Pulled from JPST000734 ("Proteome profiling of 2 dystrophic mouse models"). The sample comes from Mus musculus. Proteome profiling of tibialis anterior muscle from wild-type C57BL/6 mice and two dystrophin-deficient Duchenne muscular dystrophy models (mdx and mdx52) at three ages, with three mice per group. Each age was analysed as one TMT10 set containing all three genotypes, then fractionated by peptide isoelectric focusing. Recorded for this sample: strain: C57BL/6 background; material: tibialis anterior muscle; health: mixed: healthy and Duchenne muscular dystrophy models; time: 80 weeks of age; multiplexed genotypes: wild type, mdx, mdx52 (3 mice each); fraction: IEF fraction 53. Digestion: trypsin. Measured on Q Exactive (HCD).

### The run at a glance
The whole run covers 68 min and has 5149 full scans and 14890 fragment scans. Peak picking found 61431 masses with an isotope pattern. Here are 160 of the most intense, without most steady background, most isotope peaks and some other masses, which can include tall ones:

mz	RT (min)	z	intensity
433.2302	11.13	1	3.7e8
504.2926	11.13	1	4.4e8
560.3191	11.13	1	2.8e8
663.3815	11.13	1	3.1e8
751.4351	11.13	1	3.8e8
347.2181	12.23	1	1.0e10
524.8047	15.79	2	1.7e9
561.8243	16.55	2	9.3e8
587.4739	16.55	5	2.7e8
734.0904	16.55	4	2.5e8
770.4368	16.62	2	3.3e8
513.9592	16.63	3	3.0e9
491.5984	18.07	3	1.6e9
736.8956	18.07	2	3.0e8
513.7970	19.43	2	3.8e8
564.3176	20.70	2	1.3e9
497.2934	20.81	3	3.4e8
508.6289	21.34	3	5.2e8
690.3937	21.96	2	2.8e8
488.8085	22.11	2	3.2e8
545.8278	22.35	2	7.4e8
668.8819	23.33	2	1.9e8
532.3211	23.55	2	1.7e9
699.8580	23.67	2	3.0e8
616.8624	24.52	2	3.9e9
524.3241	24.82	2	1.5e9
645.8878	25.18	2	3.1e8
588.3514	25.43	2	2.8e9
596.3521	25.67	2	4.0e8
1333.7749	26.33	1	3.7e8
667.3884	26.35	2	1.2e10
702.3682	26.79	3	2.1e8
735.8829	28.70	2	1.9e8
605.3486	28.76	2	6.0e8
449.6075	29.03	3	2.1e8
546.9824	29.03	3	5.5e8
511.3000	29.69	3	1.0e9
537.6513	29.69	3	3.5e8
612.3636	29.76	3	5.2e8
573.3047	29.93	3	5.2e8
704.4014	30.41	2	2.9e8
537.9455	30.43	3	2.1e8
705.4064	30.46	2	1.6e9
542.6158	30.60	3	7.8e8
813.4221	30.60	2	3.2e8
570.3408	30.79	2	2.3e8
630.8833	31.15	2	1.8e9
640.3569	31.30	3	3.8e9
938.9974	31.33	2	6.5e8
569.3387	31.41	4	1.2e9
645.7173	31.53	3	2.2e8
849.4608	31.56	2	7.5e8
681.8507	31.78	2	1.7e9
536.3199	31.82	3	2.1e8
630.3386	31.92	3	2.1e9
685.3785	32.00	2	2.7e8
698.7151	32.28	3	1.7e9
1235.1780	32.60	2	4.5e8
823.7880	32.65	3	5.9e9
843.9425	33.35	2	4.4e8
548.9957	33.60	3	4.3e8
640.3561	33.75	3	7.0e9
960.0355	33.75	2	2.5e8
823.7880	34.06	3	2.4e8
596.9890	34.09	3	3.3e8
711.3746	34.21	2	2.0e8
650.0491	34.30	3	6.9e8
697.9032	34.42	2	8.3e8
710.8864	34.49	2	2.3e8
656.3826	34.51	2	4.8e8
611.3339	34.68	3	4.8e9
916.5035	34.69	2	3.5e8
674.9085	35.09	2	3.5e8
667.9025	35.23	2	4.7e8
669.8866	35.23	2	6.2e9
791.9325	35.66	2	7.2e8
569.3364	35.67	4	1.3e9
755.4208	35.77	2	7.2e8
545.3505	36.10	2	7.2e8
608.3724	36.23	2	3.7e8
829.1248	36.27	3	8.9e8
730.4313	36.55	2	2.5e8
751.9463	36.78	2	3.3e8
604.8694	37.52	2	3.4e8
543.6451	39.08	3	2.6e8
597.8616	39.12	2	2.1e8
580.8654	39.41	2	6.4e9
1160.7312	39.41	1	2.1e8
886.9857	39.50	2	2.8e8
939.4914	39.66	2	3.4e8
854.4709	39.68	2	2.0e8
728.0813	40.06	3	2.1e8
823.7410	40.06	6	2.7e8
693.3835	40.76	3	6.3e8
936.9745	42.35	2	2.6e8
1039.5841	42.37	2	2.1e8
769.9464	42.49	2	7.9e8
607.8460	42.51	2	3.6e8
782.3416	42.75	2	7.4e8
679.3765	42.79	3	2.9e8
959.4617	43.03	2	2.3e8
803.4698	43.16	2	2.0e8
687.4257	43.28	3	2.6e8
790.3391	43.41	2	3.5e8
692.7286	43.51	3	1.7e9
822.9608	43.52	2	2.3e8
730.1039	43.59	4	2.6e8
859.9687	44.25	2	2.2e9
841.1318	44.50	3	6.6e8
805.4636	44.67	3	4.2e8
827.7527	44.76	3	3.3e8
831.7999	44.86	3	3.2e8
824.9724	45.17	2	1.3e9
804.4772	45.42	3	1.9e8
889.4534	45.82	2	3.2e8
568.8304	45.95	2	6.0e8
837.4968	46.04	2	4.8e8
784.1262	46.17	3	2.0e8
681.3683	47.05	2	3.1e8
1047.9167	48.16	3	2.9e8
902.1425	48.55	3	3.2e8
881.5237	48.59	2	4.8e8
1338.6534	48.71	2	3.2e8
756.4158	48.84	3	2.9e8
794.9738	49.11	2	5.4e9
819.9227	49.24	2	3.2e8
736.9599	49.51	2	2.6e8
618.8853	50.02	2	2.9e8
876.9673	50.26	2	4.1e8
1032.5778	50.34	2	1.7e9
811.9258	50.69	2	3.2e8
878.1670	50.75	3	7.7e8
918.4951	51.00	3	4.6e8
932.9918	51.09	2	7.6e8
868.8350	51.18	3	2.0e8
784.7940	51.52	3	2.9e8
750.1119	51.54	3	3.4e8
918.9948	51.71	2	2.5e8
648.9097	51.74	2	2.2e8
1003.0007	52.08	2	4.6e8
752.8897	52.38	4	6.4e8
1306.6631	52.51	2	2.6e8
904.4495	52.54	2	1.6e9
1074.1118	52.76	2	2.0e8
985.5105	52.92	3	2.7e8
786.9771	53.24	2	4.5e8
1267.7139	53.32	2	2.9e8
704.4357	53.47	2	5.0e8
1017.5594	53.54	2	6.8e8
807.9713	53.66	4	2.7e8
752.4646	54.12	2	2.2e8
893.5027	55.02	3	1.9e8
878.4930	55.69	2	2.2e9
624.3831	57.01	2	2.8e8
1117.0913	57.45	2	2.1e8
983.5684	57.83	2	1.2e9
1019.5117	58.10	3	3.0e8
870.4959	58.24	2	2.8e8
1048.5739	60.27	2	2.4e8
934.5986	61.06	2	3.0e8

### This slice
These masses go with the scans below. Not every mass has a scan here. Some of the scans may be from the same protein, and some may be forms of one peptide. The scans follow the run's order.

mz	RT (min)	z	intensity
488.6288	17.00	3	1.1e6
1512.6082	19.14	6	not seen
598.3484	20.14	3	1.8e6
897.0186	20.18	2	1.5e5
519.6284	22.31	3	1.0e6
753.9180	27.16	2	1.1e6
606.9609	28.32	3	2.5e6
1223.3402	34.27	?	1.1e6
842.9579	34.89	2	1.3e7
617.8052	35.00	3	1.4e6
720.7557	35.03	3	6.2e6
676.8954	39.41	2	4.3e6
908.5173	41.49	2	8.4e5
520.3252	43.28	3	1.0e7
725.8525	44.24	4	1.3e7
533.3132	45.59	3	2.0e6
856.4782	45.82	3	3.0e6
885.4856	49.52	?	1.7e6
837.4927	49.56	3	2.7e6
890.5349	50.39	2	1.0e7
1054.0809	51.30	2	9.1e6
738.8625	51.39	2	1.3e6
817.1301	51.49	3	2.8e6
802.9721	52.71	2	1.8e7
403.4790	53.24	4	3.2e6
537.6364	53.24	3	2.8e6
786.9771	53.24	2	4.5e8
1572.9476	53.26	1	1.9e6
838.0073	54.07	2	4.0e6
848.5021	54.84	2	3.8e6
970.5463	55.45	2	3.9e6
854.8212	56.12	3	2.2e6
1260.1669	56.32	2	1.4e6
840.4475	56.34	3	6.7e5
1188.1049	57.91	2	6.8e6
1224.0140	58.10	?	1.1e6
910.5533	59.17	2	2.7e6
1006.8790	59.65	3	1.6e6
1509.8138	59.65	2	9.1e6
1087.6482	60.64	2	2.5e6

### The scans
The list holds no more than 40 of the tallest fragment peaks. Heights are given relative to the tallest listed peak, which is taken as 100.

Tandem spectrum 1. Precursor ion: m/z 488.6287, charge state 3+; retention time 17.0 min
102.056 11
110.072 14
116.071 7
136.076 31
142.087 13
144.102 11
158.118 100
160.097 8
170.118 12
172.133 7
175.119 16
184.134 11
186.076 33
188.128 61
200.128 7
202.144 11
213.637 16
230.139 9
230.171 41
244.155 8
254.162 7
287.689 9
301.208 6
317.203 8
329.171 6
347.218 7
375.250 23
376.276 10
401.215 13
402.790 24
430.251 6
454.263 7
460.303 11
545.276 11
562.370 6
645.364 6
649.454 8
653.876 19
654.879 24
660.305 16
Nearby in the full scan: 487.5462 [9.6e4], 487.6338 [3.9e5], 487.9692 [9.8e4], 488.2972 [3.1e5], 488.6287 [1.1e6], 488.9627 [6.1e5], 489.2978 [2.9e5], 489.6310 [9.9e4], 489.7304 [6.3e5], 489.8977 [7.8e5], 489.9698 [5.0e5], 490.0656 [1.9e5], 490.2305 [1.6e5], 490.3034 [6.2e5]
Ion assignments: whole tag (230.17), y3 2+ (402.79), b4 (660.31), E immonium (102.06), b3 (545.28), y4 2+ (460.30), y1 (376.28), b1 (301.21), b2 (430.25)
Putative peptide: [TMT6plex]-AEDDAK[TMT6plex]K[TMT6plex]
Probability correct: 75%
Also possible: something unlisted (25%)

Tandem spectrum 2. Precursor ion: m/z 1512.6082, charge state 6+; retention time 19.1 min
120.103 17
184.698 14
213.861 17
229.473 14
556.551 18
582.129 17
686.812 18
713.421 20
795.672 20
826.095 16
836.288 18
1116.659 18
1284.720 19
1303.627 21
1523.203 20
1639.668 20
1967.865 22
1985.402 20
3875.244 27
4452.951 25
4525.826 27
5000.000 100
Ion assignments: no ion series assigned
Putative peptide: unassigned

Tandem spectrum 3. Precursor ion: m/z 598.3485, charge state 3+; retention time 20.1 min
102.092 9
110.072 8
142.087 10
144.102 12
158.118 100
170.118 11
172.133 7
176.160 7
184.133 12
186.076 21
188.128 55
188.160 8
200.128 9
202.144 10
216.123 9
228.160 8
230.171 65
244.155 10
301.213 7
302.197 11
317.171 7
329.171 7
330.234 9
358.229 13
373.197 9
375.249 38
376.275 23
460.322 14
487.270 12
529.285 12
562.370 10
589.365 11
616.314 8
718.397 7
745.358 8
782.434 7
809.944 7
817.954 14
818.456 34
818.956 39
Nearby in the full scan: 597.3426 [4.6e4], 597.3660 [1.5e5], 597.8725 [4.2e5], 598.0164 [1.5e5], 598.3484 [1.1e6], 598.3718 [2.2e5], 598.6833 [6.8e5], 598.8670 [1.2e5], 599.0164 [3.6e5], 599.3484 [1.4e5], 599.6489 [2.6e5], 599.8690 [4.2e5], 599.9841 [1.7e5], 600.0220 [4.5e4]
Ion assignments: whole tag (230.17), y1 (376.28), y4 2+ (460.32), b1 (358.23), b2 (487.27), y6 2+ (589.37), a1 (330.23), b3 (616.31), b4 (745.36), y8 2+ (718.40)
Putative peptide: [TMT6plex]-QEEEESVK[TMT6plex]K[TMT6plex]
Probability correct: 99%

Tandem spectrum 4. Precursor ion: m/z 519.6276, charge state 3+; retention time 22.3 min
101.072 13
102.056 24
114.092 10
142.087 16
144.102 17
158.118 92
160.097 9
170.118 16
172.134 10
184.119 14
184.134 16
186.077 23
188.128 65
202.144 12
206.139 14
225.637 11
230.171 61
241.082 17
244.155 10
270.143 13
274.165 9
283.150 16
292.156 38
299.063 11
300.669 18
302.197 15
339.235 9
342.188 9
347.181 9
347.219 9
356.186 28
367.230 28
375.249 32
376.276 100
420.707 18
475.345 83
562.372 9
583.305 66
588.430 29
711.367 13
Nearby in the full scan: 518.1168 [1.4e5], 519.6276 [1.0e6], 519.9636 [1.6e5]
Ion assignments: y1 (376.28), y2 (475.35), b3 (583.31), whole tag (230.17), b3 2+ (292.16), y3 (588.43), b4 2+ (356.19), b1 (367.23), E immonium (102.06), b5 2+ (420.71), b3-H2O 2+ (283.15), b1 2+ (184.12), Q immonium (101.07), b4 (711.37), b2-H2O 2+ (225.64), a1 (339.24), b4-H2O 2+ (347.18)
Putative peptide: [TMT6plex]-HTDQEELVK[TMT6plex]
Probability correct: 99%

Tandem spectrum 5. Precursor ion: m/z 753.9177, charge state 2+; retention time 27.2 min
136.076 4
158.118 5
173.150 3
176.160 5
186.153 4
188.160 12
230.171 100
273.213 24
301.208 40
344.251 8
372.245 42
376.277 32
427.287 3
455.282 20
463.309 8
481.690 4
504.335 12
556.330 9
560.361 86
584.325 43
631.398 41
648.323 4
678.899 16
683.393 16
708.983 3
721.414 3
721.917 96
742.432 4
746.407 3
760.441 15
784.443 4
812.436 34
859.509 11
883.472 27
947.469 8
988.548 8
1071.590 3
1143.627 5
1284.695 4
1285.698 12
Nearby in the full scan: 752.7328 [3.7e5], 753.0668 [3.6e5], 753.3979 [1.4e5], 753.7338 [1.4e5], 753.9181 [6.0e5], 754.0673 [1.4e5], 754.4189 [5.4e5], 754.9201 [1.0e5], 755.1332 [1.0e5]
Ion assignments: whole tag (230.17), prec-CH4SO 2+ (721.92), y3 (560.36), b4-CH4SO (584.33), b2 (372.25), y4 (631.40), b1 (301.21), b6-CH4SO (812.44), y1 (376.28), b7-CH4SO (883.47), a1 (273.21), b3-CH4SO (455.28), b5-CH4SO (683.39), y5 (760.44), y6 (859.51), b7 (947.47), a2 (344.25), y7 (988.55), y2 (463.31), b4 (648.32), y5-H2O (742.43), y8-CH4SO (1071.59)
Putative peptide: [TMT6plex]-AAM[Oxidation]EVEAPSK[TMT6plex]
Probability correct: 99%

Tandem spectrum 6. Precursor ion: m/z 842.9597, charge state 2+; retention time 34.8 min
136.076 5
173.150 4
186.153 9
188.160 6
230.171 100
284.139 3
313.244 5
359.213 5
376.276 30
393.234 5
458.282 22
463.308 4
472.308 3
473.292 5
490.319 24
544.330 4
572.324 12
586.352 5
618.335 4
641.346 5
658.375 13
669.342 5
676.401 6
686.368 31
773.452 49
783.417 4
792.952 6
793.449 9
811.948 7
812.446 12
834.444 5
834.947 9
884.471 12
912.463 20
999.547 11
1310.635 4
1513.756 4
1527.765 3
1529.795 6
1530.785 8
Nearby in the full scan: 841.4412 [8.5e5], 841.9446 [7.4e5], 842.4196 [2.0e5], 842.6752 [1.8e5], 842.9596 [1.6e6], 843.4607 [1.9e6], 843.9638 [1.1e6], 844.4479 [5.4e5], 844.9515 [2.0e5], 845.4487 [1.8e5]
Ion assignments: whole tag (230.17), y4 (773.45), b3 (686.37), y1 (376.28), y2 (490.32), b1 (458.28), b5 (912.46), a3 (658.38), b2 (572.32), a5 (884.47), y6 (999.55), prec-NH3 2+ isotope (834.95), y3 (676.40), y2-NH3 (473.29), prec-NH3 2+ (834.44), b3-NH3 (669.34), b4 (783.42), a2 (544.33), y2-H2O (472.31), int(PW) (284.14)
Putative peptide: [TMT6plex]-K[Succinyl]NNPEPWNK[TMT6plex]
Probability correct: 90%

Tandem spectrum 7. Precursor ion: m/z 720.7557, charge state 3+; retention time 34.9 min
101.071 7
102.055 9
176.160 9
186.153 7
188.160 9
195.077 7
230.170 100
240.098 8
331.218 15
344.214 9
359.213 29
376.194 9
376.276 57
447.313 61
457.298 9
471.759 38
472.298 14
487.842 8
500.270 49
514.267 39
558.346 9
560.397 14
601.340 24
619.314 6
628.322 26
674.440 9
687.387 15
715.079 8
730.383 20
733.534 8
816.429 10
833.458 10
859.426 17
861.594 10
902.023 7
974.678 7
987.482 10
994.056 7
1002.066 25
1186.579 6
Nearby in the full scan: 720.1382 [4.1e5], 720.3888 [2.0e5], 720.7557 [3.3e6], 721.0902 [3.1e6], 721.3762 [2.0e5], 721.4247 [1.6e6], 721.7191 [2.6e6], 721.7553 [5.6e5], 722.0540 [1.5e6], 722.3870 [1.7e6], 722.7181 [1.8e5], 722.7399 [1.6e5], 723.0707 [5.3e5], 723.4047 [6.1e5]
Ion assignments: whole tag (230.17), y1 (376.28), b1 (359.21), b3 (601.34), b4 (730.38), b5 (859.43), a1 (331.22), b2 (472.30), b6 (987.48), y3 (861.59), E immonium (102.06), y2 (733.53), y4 2+ (487.84), prec-NH3 3+ (715.08), Q immonium (101.07), y4 (974.68), b8 (1186.58)
Putative peptide: [TMT6plex]-Q[Deamidated]LEEEQQALQK[TMT6plex]K[TMT6plex]
Probability correct: 99%

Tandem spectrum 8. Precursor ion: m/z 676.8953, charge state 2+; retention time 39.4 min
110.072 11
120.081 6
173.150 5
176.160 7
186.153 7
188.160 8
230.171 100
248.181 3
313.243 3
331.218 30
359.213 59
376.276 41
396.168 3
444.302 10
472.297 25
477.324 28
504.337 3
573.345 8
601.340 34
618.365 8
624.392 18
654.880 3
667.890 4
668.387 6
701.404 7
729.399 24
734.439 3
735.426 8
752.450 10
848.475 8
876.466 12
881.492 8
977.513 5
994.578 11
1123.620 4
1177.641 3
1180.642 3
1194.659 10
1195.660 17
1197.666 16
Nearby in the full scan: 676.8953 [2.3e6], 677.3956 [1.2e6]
Ion assignments: whole tag (230.17), b1 (359.21), y1 (376.28), b3 (601.34), a1 (331.22), y2 (477.32), b2 (472.30), b4 (729.40), y3 (624.39), b5 (876.47), y6 (994.58), a2 (444.30), y4 (752.45), y5 (881.49), y4-NH3 (735.43), a3 (573.35), a5 (848.48), a4 (701.40), prec-NH3 2+ (668.39), F immonium (120.08), b6 (977.51), prec-H2O 2+ (667.89), y4-H2O (734.44)
Putative peptide: [TMT6plex]-ELEQFTK[TMT6plex]
Probability correct: 99%

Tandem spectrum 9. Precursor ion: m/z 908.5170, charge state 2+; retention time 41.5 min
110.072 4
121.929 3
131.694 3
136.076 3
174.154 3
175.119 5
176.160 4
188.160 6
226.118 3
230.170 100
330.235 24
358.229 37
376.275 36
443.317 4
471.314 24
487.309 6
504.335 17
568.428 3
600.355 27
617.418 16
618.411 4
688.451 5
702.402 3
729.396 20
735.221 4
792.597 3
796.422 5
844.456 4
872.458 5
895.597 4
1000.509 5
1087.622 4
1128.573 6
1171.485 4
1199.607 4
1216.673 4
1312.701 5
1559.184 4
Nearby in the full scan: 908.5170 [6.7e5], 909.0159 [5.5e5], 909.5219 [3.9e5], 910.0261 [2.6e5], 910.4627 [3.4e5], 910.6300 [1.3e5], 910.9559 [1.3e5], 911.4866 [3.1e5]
Ion assignments: whole tag (230.17), b1 (358.23), y1 (376.28), b3 (600.36), a1 (330.24), b2 (471.31), b4 (729.40), y2 (504.34), y3 (617.42), b7 (1128.57), y2-NH3 (487.31), y4 (688.45), b6 (1000.51), b5 (872.46), b9 (1312.70), b8 (1199.61), y7 (1087.62), a2 (443.32), y8 (1216.67), a5 (844.46)
Putative peptide: [TMT6plex]-QLEEE[Methyl]QQALQK[TMT6plex]
Probability correct: 90%

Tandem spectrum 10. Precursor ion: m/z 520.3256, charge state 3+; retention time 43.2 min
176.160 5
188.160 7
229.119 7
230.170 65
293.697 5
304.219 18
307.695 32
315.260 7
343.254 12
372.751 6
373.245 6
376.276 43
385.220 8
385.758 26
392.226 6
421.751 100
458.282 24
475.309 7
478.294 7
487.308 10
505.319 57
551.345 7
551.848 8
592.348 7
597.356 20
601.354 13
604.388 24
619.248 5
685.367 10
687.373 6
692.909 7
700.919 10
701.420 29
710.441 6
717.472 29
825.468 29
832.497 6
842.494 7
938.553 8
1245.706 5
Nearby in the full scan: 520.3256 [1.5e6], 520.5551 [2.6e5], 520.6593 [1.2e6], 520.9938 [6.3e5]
Ion assignments: b5 2+ (421.75), whole tag (230.17), y2 (505.32), y1 (376.28), b3 2+ (307.70), y4 (717.47), b5-NH3 (825.47), y3 (604.39), b2 (458.28), b3-NH3 (597.36), b1 (343.25), y2-H2O (487.31), y7 2+ isotope (551.85), int(DRL) (385.22), b6-NH3 (938.55), b6 2+ (478.29), b5 (842.49), b8 2+ (592.35), a1 (315.26), y7 2+ (551.35), int(LD) (229.12), b4-NH3 (710.44), y5 (832.50)
Putative peptide: [TMT6plex]-IDRLDLVEK[TMT6plex]
Probability correct: 99%

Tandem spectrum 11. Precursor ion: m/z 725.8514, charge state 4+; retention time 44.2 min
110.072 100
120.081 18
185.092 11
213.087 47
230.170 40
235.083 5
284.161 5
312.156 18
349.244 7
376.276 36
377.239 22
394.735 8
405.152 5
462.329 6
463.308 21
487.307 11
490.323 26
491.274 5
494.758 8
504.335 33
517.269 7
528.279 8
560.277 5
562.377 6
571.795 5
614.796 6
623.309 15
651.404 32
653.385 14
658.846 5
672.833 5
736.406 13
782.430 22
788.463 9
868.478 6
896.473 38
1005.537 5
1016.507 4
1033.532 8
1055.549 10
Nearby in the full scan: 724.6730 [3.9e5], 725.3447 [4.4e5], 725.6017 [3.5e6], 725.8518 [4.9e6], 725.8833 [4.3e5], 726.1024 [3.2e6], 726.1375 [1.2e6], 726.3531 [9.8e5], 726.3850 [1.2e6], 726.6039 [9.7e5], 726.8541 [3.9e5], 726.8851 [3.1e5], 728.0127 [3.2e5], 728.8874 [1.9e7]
Ion assignments: no ion series assigned
Putative peptide: unassigned

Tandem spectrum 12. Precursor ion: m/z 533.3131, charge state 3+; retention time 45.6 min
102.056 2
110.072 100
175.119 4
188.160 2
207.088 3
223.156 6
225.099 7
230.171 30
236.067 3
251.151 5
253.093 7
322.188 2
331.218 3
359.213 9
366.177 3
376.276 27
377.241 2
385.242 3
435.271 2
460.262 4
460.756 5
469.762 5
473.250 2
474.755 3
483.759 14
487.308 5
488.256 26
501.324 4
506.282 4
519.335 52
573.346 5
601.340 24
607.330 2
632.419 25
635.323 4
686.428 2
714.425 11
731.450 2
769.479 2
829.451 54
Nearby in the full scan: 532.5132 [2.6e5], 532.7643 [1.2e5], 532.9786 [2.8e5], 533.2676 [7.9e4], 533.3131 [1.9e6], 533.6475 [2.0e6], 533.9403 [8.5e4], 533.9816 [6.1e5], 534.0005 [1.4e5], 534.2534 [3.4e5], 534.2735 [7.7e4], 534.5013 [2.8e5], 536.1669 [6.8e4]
Ion assignments: H immonium (110.07), b5 (829.45), y2 (519.34), whole tag (230.17), y1 (376.28), b2 (488.26), y3 (632.42), b3 (601.34), b6 2+ (483.76), b4 (714.43), b1 (359.21), int(DH) (253.09), int(DH-CO) (225.10), int(HL-CO) (223.16), int(HL) (251.15), a3 (573.35), a2 (460.26), y2-H2O (501.32), a1 (331.22), y4 2+ (385.24), b6-H2O 2+ (474.76), int(LDH) (366.18), y4 (769.48), a4 (686.43), E immonium (102.06)
Putative peptide: [TMT6plex]-EELLDHLE[Methyl]K[TMT6plex]
Probability correct: 90%

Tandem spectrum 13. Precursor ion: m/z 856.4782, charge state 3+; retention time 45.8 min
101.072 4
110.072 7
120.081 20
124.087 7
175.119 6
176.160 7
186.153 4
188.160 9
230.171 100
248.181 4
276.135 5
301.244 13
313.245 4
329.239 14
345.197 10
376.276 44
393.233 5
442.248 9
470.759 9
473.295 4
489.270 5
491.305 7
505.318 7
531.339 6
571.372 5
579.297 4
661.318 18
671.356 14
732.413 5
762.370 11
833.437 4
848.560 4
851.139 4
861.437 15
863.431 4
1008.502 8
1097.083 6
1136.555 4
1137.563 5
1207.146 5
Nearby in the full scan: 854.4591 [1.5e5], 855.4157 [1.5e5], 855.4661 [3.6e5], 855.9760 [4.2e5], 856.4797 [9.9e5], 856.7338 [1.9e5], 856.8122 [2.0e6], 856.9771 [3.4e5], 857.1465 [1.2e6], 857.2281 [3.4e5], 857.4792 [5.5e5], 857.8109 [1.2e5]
Ion assignments: whole tag (230.17), y1 (376.28), F immonium (120.08), b4 (661.32), b6 (861.44), b1 (329.24), a1 (301.24), b5 (762.37), b7 (1008.50), y2 (491.31), y5 2+ (531.34), int(FQ) (276.14), b2 (489.27), b8 isotope (1137.56), y3 (848.56), y2-H2O (473.30), b8 (1136.56), a6 (833.44), Q immonium (101.07)
Putative peptide: [TMT6plex]-VC[Carbamidomethyl]GDTVFQLQENVK[TMT6plex]DK[TMT6plex]
Probability correct: 99%

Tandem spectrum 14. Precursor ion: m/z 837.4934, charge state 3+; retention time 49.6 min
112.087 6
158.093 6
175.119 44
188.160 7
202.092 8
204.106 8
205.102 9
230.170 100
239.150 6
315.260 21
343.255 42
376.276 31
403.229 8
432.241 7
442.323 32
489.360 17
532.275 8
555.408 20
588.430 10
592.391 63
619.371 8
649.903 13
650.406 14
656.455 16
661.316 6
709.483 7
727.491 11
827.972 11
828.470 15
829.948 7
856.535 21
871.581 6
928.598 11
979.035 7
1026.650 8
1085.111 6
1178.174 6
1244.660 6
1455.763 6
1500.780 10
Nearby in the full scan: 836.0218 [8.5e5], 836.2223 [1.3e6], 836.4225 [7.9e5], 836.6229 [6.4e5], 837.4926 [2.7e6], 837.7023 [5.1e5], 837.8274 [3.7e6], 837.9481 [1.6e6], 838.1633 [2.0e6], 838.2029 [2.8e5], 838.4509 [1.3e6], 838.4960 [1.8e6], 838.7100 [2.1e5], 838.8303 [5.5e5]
Ion assignments: whole tag (230.17), y9 2+ (592.39), b1 (343.26), b2 (442.32), y1 (376.28), b6 (856.54), a1 (315.26), b3 (555.41), y2 (489.36), b4 (656.46), y14 2+ isotope (828.47), y10 2+ isotope (650.41), y10 2+ (649.90), y7 (928.60), b5 (727.49), y14 2+ (827.97), y3 (588.43), b5-H2O (709.48), R-NH3 immonium (112.09), y6 (871.58)
Putative peptide: [TMT6plex]-IVLTAEPSGDDVRGPSVVLK[TMT6plex]
Probability correct: 99%

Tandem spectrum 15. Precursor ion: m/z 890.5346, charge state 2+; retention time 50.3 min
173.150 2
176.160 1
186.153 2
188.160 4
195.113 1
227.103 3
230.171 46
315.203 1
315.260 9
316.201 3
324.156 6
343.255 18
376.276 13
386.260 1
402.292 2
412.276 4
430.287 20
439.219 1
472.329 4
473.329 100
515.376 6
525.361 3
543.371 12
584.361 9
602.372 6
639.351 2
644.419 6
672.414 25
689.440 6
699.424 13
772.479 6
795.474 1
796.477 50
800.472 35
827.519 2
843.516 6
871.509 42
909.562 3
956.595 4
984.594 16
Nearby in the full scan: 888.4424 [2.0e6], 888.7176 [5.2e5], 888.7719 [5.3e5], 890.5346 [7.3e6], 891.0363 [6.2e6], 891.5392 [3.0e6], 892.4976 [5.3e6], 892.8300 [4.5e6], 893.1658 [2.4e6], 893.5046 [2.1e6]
Ion assignments: y2 (473.33), y5 (796.48), whole tag (230.17), b6 (871.51), b5 (800.47), b4 (672.41), b2 (430.29), b1 (343.26), b7 (984.59), y4 (699.42), y1 (376.28), b3 (543.37), a1 (315.26), y3-H2O (584.36), a6 (843.52), a4 (644.42), int(PPE) (324.16), a3 (515.38), y3 (602.37), a5 (772.48), b2-H2O (412.28), a7 (956.60), y6 (909.56), b3-H2O (525.36), int(PE) (227.10), a2 (402.29), int(PP) (195.11)
Putative peptide: [TMT6plex]-LSLEQALPPEPK[TMT6plex]
Probability correct: 99%

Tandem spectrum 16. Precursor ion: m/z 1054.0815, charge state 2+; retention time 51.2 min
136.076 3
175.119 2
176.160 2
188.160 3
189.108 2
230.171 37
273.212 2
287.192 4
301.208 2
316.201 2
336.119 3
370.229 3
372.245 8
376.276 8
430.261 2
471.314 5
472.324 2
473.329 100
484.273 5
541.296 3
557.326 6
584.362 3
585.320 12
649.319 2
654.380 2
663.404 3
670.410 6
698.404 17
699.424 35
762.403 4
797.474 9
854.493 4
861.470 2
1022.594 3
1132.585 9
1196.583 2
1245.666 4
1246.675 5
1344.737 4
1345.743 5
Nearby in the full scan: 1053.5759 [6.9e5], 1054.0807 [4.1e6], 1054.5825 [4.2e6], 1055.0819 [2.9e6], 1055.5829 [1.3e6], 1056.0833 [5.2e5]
Ion assignments: y2 (473.33), whole tag (230.17), y4 (699.42), b5-CH4SO (698.40), b4-CH4SO (585.32), b9-CH4SO (1132.59), b6-CH4SO (797.47), y1 (376.28), b11-CH4SO isotope (1345.74), b3-CH4SO (484.27), b10-CH4SO isotope (1246.68), b1 (287.19), b7-CH4SO (854.49), b10-CH4SO (1245.67), b5 (762.40), b11-CH4SO (1344.74), b2-CH4SO (370.23), y3-H2O (584.36), Y immonium (136.08), int(GYD) (336.12), b4 (649.32), b6 (861.47), b9 (1196.58)
Putative peptide: [TMT6plex]-GM[Oxidation]NTLVGYDLVPEPK[TMT6plex]
Probability correct: 99%

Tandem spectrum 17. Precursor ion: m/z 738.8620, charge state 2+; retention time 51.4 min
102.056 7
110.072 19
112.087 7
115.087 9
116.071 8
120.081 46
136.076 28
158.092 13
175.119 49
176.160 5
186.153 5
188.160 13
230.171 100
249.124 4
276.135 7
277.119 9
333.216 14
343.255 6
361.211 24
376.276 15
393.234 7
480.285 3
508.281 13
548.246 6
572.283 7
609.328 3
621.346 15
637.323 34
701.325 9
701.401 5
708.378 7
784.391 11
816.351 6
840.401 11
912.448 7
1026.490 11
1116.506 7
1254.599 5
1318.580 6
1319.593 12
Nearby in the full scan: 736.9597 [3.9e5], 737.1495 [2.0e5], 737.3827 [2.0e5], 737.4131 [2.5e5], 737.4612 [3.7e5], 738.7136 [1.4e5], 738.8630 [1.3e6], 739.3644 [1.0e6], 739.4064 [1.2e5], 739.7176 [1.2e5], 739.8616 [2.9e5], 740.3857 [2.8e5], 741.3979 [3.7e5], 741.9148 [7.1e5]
Ion assignments: whole tag (230.17), y1 (175.12), F immonium (120.08), b3 (637.32), b1 (361.21), a1 (333.22), b2 (508.28), y1-NH3 (158.09), b4 (784.39), y6 (840.40), b6 (1026.49), int(FE) (277.12), y8 (1116.51), int(FQ) (276.14), R-NH3 immonium (112.09), E immonium (102.06), b5 (912.45), y4-NH3 (548.25), int(FE-CO) (249.12), a2 (480.29), a3 (609.33)
Putative peptide: [TMT6plex]-MFEFQNFER
Probability correct: 99%

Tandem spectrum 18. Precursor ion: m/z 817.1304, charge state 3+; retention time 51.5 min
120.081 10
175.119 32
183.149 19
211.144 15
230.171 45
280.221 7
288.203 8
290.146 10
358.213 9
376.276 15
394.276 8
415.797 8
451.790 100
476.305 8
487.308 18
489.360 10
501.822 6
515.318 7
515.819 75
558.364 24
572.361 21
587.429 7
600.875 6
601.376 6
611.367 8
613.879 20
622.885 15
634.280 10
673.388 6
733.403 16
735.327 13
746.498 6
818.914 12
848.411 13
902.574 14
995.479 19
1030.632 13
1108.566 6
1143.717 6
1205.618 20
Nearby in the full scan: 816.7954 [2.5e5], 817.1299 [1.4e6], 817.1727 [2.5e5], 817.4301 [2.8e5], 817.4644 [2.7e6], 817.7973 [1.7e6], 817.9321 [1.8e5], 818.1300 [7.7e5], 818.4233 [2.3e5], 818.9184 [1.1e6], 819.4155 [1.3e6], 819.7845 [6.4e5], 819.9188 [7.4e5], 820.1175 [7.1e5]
Ion assignments: b4 2+ (451.79), b6 2+ (515.82), whole tag (230.17), y1 (175.12), b7 2+ (572.36), b8-H2O 2+ (613.88), y10 (1205.62), int(PL-CO) (183.15), y8 (995.48), b5 2+ (487.31), b8 2+ (622.89), int(PL) (211.14), b4 (902.57), y6 (735.33), b6 (1030.63), y7 (848.41), F immonium (120.08), y2 (290.15), y5 (634.28), int(PLF) (358.21), b3 2+ (394.28), b1 (587.43), b7 (1143.72), y9 (1108.57)
Putative peptide: [TMT6plex]-K[TMT6plex]LSDAGITPLFLTSQEDR
Probability correct: 99%

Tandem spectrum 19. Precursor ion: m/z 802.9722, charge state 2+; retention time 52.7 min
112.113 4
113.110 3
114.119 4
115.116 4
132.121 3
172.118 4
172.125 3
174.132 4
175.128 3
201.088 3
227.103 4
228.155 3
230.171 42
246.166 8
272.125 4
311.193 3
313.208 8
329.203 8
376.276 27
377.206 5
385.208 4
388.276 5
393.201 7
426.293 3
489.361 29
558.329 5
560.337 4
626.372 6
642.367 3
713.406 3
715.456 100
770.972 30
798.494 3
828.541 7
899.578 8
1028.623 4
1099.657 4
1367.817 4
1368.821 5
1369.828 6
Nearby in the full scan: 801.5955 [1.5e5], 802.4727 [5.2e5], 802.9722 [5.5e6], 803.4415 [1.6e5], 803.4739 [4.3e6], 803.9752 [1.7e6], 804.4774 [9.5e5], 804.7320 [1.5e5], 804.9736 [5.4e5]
Ion assignments: y4 (715.46), whole tag (230.17), y2 (489.36), y1 (376.28), y6 (899.58), y5 (828.54), b1 (393.20), y7 (1028.62), int(AEA) (272.13), y8 (1099.66), int(IAEA) (385.21), int(PE) (227.10), int(AE) (201.09)
Putative peptide: [TMT6plex]-M[Dioxidation]IAEAIPELK[TMT6plex]
Probability correct: 90%

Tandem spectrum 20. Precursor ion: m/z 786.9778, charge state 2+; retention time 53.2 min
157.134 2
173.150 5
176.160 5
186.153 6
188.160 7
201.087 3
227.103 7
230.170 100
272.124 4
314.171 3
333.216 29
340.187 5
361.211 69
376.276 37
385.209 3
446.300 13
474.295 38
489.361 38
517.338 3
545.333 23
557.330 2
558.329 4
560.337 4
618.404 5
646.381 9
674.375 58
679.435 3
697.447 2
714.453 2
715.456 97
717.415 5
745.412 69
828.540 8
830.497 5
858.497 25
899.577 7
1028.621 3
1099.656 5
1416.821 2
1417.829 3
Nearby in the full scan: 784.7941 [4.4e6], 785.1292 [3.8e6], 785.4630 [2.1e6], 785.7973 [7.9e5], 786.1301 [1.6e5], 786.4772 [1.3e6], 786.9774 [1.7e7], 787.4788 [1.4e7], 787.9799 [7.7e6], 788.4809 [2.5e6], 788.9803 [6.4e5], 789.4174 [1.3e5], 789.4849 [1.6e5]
Against scan 19, the neutral mass is about 31.99 Da lighter. Recurring here: that scan's y1, y2, y4, y5, y6, y7 and y8. Moved by the same mass: that scan's b1 to 361.21.
Ion assignments: whole tag (230.17), y4 (715.46), b5 (745.41), b1 (361.21), b4 (674.38), y2 (489.36), b2 (474.30), y1 (376.28), a1 (333.22), b6 (858.50), b3 (545.33), a2 (446.30), a4 (646.38), y5 (828.54), int(PE) (227.10), y6 (899.58), a6 (830.50), y8 (1099.66), int(IPE) (340.19), a5 (717.42), y3 (618.40), int(AEA) (272.12), int(AE) (201.09), y7 (1028.62), a3 (517.34), int(IAEA) (385.21), int(IAE) (314.17), y4-H2O (697.45)
Putative peptide: [TMT6plex]-MIAEAIPELK[TMT6plex]
Probability correct: 99%

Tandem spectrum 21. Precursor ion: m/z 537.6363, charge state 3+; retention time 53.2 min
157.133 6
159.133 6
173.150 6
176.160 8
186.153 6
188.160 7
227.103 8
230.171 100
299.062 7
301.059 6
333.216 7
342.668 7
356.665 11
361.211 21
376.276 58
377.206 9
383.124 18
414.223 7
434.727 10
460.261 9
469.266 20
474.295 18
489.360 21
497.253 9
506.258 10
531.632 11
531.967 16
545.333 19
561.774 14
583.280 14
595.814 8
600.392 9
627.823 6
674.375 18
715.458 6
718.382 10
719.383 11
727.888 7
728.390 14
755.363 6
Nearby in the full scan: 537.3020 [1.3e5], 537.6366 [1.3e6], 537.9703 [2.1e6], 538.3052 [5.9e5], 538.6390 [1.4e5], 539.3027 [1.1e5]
Ion assignments: no ion series assigned
Putative peptide: unknown

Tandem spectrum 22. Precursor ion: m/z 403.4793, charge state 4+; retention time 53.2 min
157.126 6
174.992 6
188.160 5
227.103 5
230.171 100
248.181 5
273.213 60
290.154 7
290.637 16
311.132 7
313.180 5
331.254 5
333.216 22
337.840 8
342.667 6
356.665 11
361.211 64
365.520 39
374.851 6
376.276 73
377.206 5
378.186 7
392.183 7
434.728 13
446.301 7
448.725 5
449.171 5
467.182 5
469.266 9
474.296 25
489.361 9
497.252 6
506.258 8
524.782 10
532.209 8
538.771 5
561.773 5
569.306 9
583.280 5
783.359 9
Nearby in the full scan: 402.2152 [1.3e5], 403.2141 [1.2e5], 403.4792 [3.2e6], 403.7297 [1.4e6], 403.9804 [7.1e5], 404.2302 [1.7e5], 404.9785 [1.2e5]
Against scan 20, the neutral mass is about 37.95 Da heavier. Shared peaks include scan 20's b1, b2, y1 and y2. Moved by the same mass: scan 20's b5 to 783.36.
Ion assignments: whole tag (230.17), y1 (376.28), b1 (361.21), b2 (474.30), a1 (333.22), y7-H2O 2+ (524.78), y2 (489.36), b5 (783.36), y8 2+ (569.31), a2 (446.30), int(E[Cation:Ca]AIP) (449.17)
Putative peptide: [TMT6plex]-MIAEAIPELK[TMT6plex], carrying a calcium ion in place of two protons (+37.947 Da) at an undetermined site
Probability correct: 90%

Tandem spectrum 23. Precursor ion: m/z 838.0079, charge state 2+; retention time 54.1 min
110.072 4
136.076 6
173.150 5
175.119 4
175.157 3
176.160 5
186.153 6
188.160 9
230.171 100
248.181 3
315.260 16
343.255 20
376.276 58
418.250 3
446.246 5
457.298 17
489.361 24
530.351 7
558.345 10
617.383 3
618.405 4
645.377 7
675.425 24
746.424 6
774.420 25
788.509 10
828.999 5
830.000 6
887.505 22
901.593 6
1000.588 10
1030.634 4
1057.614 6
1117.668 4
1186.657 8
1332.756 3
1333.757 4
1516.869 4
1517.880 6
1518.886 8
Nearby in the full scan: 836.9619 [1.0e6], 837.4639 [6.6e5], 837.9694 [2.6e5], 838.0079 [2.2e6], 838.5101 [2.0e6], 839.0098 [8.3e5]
Ion assignments: whole tag (230.17), y1 (376.28), b5 (774.42), y4 (675.43), y2 (489.36), b6 (887.51), b1 (343.26), b2 (457.30), a1 (315.26), b7 (1000.59), b3 (558.35), y5 (788.51), b9 (1186.66), a3 (530.35), b4 (645.38), y6 (901.59), a5 (746.42), b8 (1057.61), prec-H2O 2+ (829.00), y3 (618.41), y10 isotope (1333.76), y8 (1117.67), y7 (1030.63), y10 (1332.76), a4 (617.38)
Putative peptide: [TMT6plex]-LNTSELLGEIK[TMT6plex]
Probability correct: 99%

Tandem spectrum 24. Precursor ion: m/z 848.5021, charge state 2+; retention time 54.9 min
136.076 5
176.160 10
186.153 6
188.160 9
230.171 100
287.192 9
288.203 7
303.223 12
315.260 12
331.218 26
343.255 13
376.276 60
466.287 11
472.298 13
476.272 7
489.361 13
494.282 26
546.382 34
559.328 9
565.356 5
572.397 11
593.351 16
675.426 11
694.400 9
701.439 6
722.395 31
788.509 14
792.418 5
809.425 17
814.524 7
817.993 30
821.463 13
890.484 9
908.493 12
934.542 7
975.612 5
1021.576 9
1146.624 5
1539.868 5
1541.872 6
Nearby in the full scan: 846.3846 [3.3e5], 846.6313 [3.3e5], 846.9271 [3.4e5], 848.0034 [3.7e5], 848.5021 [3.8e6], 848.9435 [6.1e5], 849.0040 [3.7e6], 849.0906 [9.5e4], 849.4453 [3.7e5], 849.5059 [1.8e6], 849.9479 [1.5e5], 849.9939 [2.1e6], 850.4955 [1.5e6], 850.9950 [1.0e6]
Ion assignments: whole tag (230.17), y1 (376.28), y3 (546.38), b4 (722.40), b2 (494.28), b1 (331.22), b5 (809.43), b3 (593.35), y5 (788.51), y2 (489.36), b6 (908.49), a1 (303.22), a2 (466.29), y4 (675.43), b6-H2O (890.48), b7 (1021.58), a4 (694.40), b2-H2O (476.27), a3 (565.36), Y immonium (136.08)
Putative peptide: [TMT6plex]-TYVESVLEGIK[TMT6plex]
Probability correct: 99%

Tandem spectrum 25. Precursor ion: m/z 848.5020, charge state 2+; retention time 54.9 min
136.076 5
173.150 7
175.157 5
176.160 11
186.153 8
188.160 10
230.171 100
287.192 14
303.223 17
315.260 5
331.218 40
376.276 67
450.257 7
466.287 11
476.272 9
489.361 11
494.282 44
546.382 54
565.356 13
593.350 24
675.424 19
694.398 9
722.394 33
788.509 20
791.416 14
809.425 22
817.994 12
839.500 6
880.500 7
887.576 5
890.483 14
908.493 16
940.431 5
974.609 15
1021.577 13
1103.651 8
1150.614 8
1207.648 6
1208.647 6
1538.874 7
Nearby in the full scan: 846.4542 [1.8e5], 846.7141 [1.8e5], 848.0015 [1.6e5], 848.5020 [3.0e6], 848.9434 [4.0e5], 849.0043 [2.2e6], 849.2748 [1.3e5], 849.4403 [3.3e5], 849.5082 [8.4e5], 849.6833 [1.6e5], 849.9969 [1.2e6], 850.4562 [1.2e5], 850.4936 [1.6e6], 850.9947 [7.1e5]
Same precursor as scan 24 and at about the same time. Shared peaks include scan 24's b5, b6, b7, y1, y2, y3, y4 and y5.
Ion assignments: whole tag (230.17), y1 (376.28), y3 (546.38), b2 (494.28), b1 (331.22), b4 (722.39), b3 (593.35), b5 (809.43), y5 (788.51), y4 (675.42), a1 (303.22), b6 (908.49), y7 (974.61), b6-H2O (890.48), b5-H2O (791.42), b7 (1021.58), a3 (565.36), y2 (489.36), a2 (466.29), a4 (694.40), b2-H2O (476.27), b8 (1150.61), y8 (1103.65), a6 (880.50), b9 isotope (1208.65), b9 (1207.65), prec-H2O 2+ (839.50), y6 (887.58), Y immonium (136.08)
Putative peptide: [TMT6plex]-TYVESVLEGIK[TMT6plex]
Probability correct: 99%

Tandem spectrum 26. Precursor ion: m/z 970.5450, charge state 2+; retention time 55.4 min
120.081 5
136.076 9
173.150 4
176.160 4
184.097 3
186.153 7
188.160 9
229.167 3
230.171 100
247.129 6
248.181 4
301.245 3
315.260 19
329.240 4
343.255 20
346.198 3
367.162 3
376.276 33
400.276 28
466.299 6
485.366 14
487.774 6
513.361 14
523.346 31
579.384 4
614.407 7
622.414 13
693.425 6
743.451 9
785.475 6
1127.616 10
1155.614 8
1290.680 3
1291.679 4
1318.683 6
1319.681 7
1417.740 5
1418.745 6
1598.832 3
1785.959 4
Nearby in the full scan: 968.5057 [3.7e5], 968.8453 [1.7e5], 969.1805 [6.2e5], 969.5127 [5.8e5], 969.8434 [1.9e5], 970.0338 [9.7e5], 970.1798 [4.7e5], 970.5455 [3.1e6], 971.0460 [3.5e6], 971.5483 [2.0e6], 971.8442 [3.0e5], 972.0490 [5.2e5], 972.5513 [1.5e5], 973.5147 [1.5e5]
Ion assignments: whole tag (230.17), y1 (376.28), y2 (523.35), b2 (400.28), b1 (343.26), a1 (315.26), a3 (485.37), b3 (513.36), y3 (622.41), a9 (1127.62), Y immonium (136.08), b5 (743.45), b9 (1155.61), b10 isotope (1319.68), b4 (614.41), y4 (785.48), b10 (1318.68), b11 isotope (1418.75), F immonium (120.08), b11 (1417.74), a10 isotope (1291.68), a10 (1290.68)
Putative peptide: [TMT6plex]-LGLTEED[Dehydrated]SVYVFK[TMT6plex]
Probability correct: 60%
Also possible: [TMT6plex]-LGLTEEDS[Dehydrated]VYVFK[TMT6plex] (15%); [TMT6plex]-LGLTEE[Dehydrated]DSVYVFK[TMT6plex] (10%)
Positional isomers that this scan does not fully resolve.

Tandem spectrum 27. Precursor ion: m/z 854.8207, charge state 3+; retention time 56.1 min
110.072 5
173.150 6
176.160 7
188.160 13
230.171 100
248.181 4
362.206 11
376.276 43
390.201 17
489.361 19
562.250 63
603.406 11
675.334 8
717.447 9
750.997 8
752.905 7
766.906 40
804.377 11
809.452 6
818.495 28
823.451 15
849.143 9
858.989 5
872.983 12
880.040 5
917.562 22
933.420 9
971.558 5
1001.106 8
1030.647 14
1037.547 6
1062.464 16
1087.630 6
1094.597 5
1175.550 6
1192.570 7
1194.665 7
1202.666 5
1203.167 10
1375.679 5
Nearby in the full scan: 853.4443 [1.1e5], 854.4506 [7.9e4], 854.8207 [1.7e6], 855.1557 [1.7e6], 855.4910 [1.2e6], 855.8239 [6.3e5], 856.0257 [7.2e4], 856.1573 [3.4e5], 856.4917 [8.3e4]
Ion assignments: whole tag (230.17), b3 (562.25), y1 (376.28), b9 2+ (766.91), y5 (818.50), y6 (917.56), y2 (489.36), b1 (390.20), b7 (1062.46), b10 2+ (823.45), y7 (1030.65), b11 2+ (872.98), a1 (362.21), b5 (804.38), y3 (603.41), prec-NH3 3+ (849.14), b6 (933.42), y4 (717.45), b4 (675.33), y13 2+ (1001.11), y9 2+ (751.00), b14 2+ (1037.55), b8 (1175.55), y11 2+ (880.04)
Putative peptide: [TMT6plex]-C[Carbamidomethyl]GDLEEELK[TMT6plex]IVTNNLK[TMT6plex]
Probability correct: 99%

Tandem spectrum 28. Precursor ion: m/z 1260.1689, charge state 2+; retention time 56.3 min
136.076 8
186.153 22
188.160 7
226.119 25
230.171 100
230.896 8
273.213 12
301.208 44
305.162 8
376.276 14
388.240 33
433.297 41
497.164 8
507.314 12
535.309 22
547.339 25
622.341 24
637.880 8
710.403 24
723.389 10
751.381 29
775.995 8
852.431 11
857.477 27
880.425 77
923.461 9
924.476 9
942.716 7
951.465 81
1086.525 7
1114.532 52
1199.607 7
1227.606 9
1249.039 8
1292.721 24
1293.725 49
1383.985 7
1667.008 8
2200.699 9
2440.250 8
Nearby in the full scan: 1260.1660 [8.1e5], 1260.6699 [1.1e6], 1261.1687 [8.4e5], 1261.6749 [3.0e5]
Ion assignments: whole tag (230.17), b7 (951.47), b6 (880.43), b8 (1114.53), b1 (301.21), y2 (433.30), b2 (388.24), b5 (751.38), y5 (857.48), int(PQ) (226.12), y3 (547.34), y9 (1292.72), b4 (622.34), y4 (710.40), b3 (535.31), y1 (376.28), a3 (507.31), a1 (273.21), a6 (852.43), a5 (723.39), b9 (1227.61), Y immonium (136.08), a8 (1086.53)
Putative peptide: [TMT6plex]-ASFSEEAYIPPQIFYNGK[TMT6plex]
Probability correct: 99%

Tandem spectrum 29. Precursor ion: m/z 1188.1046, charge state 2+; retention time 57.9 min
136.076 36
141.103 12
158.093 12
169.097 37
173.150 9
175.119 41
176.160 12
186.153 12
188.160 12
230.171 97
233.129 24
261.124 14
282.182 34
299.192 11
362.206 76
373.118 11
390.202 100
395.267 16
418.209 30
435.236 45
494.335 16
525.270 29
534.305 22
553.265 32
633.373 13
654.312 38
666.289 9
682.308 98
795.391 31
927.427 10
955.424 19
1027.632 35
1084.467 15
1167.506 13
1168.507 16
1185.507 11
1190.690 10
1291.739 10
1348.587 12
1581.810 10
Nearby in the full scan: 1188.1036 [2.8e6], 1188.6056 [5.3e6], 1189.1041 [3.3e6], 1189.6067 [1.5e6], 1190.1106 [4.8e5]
Ion assignments: b1 (390.20), b3 (682.31), whole tag (230.17), a1 (362.21), y3 (435.24), y1 (175.12), a3 (654.31), int(PA) (169.10), Y immonium (136.08), y9 (1027.63), int(PAL) (282.18), b2 (553.27), b4 (795.39), y3-NH3 (418.21), a2 (525.27), int(YP-CO) (233.13), y4 (534.31), b5 (955.42), b7-H2O isotope (1168.51), int(PALLV) (494.34), int(PALL) (395.27), b6 (1084.47), int(YP) (261.12), b7-H2O (1167.51), y5 (633.37), b8 (1348.59), int(PA-CO) (141.10), y1-NH3 (158.09), b7 (1185.51), y11 (1291.74), y10 (1190.69), a5 (927.43)
Putative peptide: [TMT6plex]-C[Carbamidomethyl]YELC[Carbamidomethyl]ETYPALLVVPYR
Probability correct: 99%

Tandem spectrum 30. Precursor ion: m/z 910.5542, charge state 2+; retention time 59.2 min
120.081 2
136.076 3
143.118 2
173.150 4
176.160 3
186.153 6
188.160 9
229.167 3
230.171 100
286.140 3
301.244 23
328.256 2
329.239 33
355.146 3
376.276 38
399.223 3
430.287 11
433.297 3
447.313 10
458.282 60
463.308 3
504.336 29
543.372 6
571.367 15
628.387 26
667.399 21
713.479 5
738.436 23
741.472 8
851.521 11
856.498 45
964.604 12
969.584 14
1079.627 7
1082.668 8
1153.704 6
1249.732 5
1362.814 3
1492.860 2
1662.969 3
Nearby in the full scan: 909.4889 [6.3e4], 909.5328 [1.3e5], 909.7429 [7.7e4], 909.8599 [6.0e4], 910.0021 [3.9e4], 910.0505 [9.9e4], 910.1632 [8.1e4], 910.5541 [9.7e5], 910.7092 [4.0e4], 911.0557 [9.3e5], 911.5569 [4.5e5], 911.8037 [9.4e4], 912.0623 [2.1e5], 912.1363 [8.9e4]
Ion assignments: whole tag (230.17), b2 (458.28), b6 (856.50), y1 (376.28), b1 (329.24), y3 (504.34), b4 (628.39), y5 (738.44), a1 (301.24), y4 (667.40), b3 (571.37), b7 (969.58), y7 (964.60), a2 (430.29), y6 (851.52), y2 (447.31), b8 (1082.67), b5 (741.47), y8 (1079.63), b9 (1153.70), a3 (543.37), a5 (713.48), y10 (1249.73), Y immonium (136.08), int(LGID) (399.22), y11 (1362.81), int(GID) (286.14)
Putative peptide: [TMT6plex]-VELGIDLLAYGAK[TMT6plex]
Probability correct: 99%

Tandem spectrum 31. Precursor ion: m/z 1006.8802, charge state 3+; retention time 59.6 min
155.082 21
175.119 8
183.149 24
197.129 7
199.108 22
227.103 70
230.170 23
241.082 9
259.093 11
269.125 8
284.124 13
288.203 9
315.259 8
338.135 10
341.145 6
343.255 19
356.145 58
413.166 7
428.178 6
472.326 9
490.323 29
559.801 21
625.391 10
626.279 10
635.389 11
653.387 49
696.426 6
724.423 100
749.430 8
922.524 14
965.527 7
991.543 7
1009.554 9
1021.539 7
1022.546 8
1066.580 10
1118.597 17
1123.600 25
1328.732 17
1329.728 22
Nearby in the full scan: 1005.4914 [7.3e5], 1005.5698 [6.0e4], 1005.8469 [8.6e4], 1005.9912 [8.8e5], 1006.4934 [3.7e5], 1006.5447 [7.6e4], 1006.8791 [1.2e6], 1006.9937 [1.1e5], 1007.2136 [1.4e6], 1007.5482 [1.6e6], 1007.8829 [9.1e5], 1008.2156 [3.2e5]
Ion assignments: b4 (724.42), int(PE) (227.10), int(PEE) (356.15), b3 (653.39), b2 (490.32), b9 (1123.60), whole tag (230.17), y12 isotope (1329.73), int(PT) (199.11), y10 2+ (559.80), int(GP) (155.08), b1 (343.26), y10 (1118.60), y12 (1328.73), b6 (922.52), int(GPE) (284.12), int(EE) (259.09), y5 (635.39), b8 (1066.58), int(PEE-H2O) (338.14), a3 (625.39), y2 (288.20), int(EE-H2O) (241.08), b7 (1009.55), y4 (472.33), y1 (175.12), y9 isotope (1022.55), int(PGN) (269.13), y6 (749.43), a1 (315.26), y9 (1021.54), int(GPEE) (413.17), b7-H2O (991.54), int(VP) (197.13), a4 (696.43), int(GGPE) (341.15)
Putative peptide: [TMT6plex]-LFYAPTSGGPEELVPIPGNTNYAILR
Probability correct: 99%

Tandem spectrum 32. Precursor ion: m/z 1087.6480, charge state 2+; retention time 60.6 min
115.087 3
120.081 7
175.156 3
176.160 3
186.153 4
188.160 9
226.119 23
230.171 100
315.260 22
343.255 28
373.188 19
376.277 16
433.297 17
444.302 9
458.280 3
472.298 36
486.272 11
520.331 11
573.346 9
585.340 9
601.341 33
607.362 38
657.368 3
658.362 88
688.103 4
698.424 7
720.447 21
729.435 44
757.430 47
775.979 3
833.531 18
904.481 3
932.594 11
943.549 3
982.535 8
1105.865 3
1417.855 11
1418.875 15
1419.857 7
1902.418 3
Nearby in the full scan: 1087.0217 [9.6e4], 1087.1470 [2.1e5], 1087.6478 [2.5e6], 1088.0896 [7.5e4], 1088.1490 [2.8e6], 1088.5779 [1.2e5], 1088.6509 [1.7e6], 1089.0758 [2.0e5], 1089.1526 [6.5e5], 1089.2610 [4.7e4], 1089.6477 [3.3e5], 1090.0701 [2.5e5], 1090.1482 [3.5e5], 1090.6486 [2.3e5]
Ion assignments: whole tag (230.17), b4 (658.36), b5 (757.43), a5 (729.44), y4 (607.36), b2 (472.30), b3 (601.34), b1 (343.26), int(PQ) (226.12), a1 (315.26), y5 (720.45), int(PQF) (373.19), y6 (833.53), y2 (433.30), y1 (376.28), y3 (520.33), int(PQFL) (486.27), y7 (932.59), y11 (1417.86), a2 (444.30), int(PQFLV) (585.34), a3 (573.35), b7 (982.54), F immonium (120.08), int(PQFLVL) (698.42)
Putative peptide: [TMT6plex]-IEEGVPQFLVLISSGK[TMT6plex]
Probability correct: 99%

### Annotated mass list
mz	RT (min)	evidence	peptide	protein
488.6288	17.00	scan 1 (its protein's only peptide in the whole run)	[TMT6plex]-AEDDAK[TMT6plex]K[TMT6plex] (uncertain)	Tnnt1, if the peptide is right (rests on one peptide)
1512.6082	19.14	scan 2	unknown	-
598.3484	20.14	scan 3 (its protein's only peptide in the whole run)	[TMT6plex]-QEEEESVK[TMT6plex]K[TMT6plex]	Ythdf2 (rests on one peptide)
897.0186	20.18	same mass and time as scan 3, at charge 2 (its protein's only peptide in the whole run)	[TMT6plex]-QEEEESVK[TMT6plex]K[TMT6plex]	Ythdf2 (rests on one peptide)
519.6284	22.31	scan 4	[TMT6plex]-HTDQEELVK[TMT6plex]	Col6a3
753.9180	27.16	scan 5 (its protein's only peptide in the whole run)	[TMT6plex]-AAM[Oxidation]EVEAPSK[TMT6plex]	Uncharacterized protein C11orf98 homolog (Q9D937) (rests on one peptide)
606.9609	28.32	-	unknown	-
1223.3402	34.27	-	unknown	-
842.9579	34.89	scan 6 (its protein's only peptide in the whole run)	[TMT6plex]-K[Succinyl]NNPEPWNK[TMT6plex]	Ndufa4 (rests on one peptide)
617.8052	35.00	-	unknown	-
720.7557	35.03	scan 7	[TMT6plex]-Q[Deamidated]LEEEQQALQK[TMT6plex]K[TMT6plex]	Tpm2
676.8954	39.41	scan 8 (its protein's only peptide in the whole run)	[TMT6plex]-ELEQFTK[TMT6plex]	Ndufb10 (rests on one peptide)
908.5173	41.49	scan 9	[TMT6plex]-QLEEE[Methyl]QQALQK[TMT6plex]	Tpm2
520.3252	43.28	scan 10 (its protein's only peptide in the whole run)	[TMT6plex]-IDRLDLVEK[TMT6plex]	Sod3 (rests on one peptide)
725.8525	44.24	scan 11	unknown	-
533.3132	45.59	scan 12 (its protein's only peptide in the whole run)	[TMT6plex]-EELLDHLE[Methyl]K[TMT6plex]	Tmod1 (rests on one peptide)
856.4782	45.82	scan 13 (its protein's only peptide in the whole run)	[TMT6plex]-VC[Carbamidomethyl]GDTVFQLQENVK[TMT6plex]DK[TMT6plex]	Itga7 (rests on one peptide)
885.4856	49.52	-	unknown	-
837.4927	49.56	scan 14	[TMT6plex]-IVLTAEPSGDDVRGPSVVLK[TMT6plex]	Col6a3
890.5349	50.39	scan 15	[TMT6plex]-LSLEQALPPEPK[TMT6plex]	Faf1
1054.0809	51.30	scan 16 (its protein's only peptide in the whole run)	[TMT6plex]-GM[Oxidation]NTLVGYDLVPEPK[TMT6plex]	Cox5a (rests on one peptide)
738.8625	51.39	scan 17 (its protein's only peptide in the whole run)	[TMT6plex]-MFEFQNFER	Mfn2 (rests on one peptide)
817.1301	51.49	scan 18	[TMT6plex]-K[TMT6plex]LSDAGITPLFLTSQEDR	Col6a3
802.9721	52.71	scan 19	[TMT6plex]-M[Dioxidation]IAEAIPELK[TMT6plex]	Mdh2
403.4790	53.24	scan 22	[TMT6plex]-MIAEAIPELK[TMT6plex] with a calcium ion in place of two protons (+37.947 Da) (unlocalised)	Mdh2
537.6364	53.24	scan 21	unknown	-
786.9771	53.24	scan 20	[TMT6plex]-MIAEAIPELK[TMT6plex]	Mdh2
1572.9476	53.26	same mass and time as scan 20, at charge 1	[TMT6plex]-MIAEAIPELK[TMT6plex]	Mdh2
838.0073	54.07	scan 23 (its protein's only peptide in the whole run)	[TMT6plex]-LNTSELLGEIK[TMT6plex]	Sox6 (rests on one peptide)
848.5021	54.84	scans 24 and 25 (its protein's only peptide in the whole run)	[TMT6plex]-TYVESVLEGIK[TMT6plex]	Mapda (rests on one peptide)
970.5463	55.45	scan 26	[TMT6plex]-LGLTEED[Dehydrated]SVYVFK[TMT6plex] (site uncertain)	Casq1
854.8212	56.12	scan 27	[TMT6plex]-C[Carbamidomethyl]GDLEEELK[TMT6plex]IVTNNLK[TMT6plex]	Tpm2
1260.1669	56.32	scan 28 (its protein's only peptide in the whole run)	[TMT6plex]-ASFSEEAYIPPQIFYNGK[TMT6plex]	Rnf123 (rests on one peptide)
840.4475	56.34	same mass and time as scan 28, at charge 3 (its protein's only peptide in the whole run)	[TMT6plex]-ASFSEEAYIPPQIFYNGK[TMT6plex]	Rnf123 (rests on one peptide)
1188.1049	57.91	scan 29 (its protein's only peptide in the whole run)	[TMT6plex]-C[Carbamidomethyl]YELC[Carbamidomethyl]ETYPALLVVPYR	Mtm1 (rests on one peptide)
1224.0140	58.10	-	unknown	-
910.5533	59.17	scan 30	[TMT6plex]-VELGIDLLAYGAK[TMT6plex]	Myoz1
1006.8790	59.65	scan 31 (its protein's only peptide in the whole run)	[TMT6plex]-LFYAPTSGGPEELVPIPGNTNYAILR	Col12a1 (rests on one peptide)
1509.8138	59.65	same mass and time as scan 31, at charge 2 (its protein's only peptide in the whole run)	[TMT6plex]-LFYAPTSGGPEELVPIPGNTNYAILR	Col12a1 (rests on one peptide)
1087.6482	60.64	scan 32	[TMT6plex]-IEEGVPQFLVLISSGK[TMT6plex]	Col6a3

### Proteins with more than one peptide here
- Scans 4, 14, 18 and 32: 4 peptides of Collagen alpha-3(VI) chain (Col6a3, E9PWQ3). These scans cover residues 1134-1153, 1329-1344, 1369-1377 and 2529-2546 of its 3284 residues.
- Scans 7, 9 and 27: 3 peptides of Tropomyosin beta chain (Tpm2, P58774). These scans cover residues 38-49 and 190-205 of its 284 residues.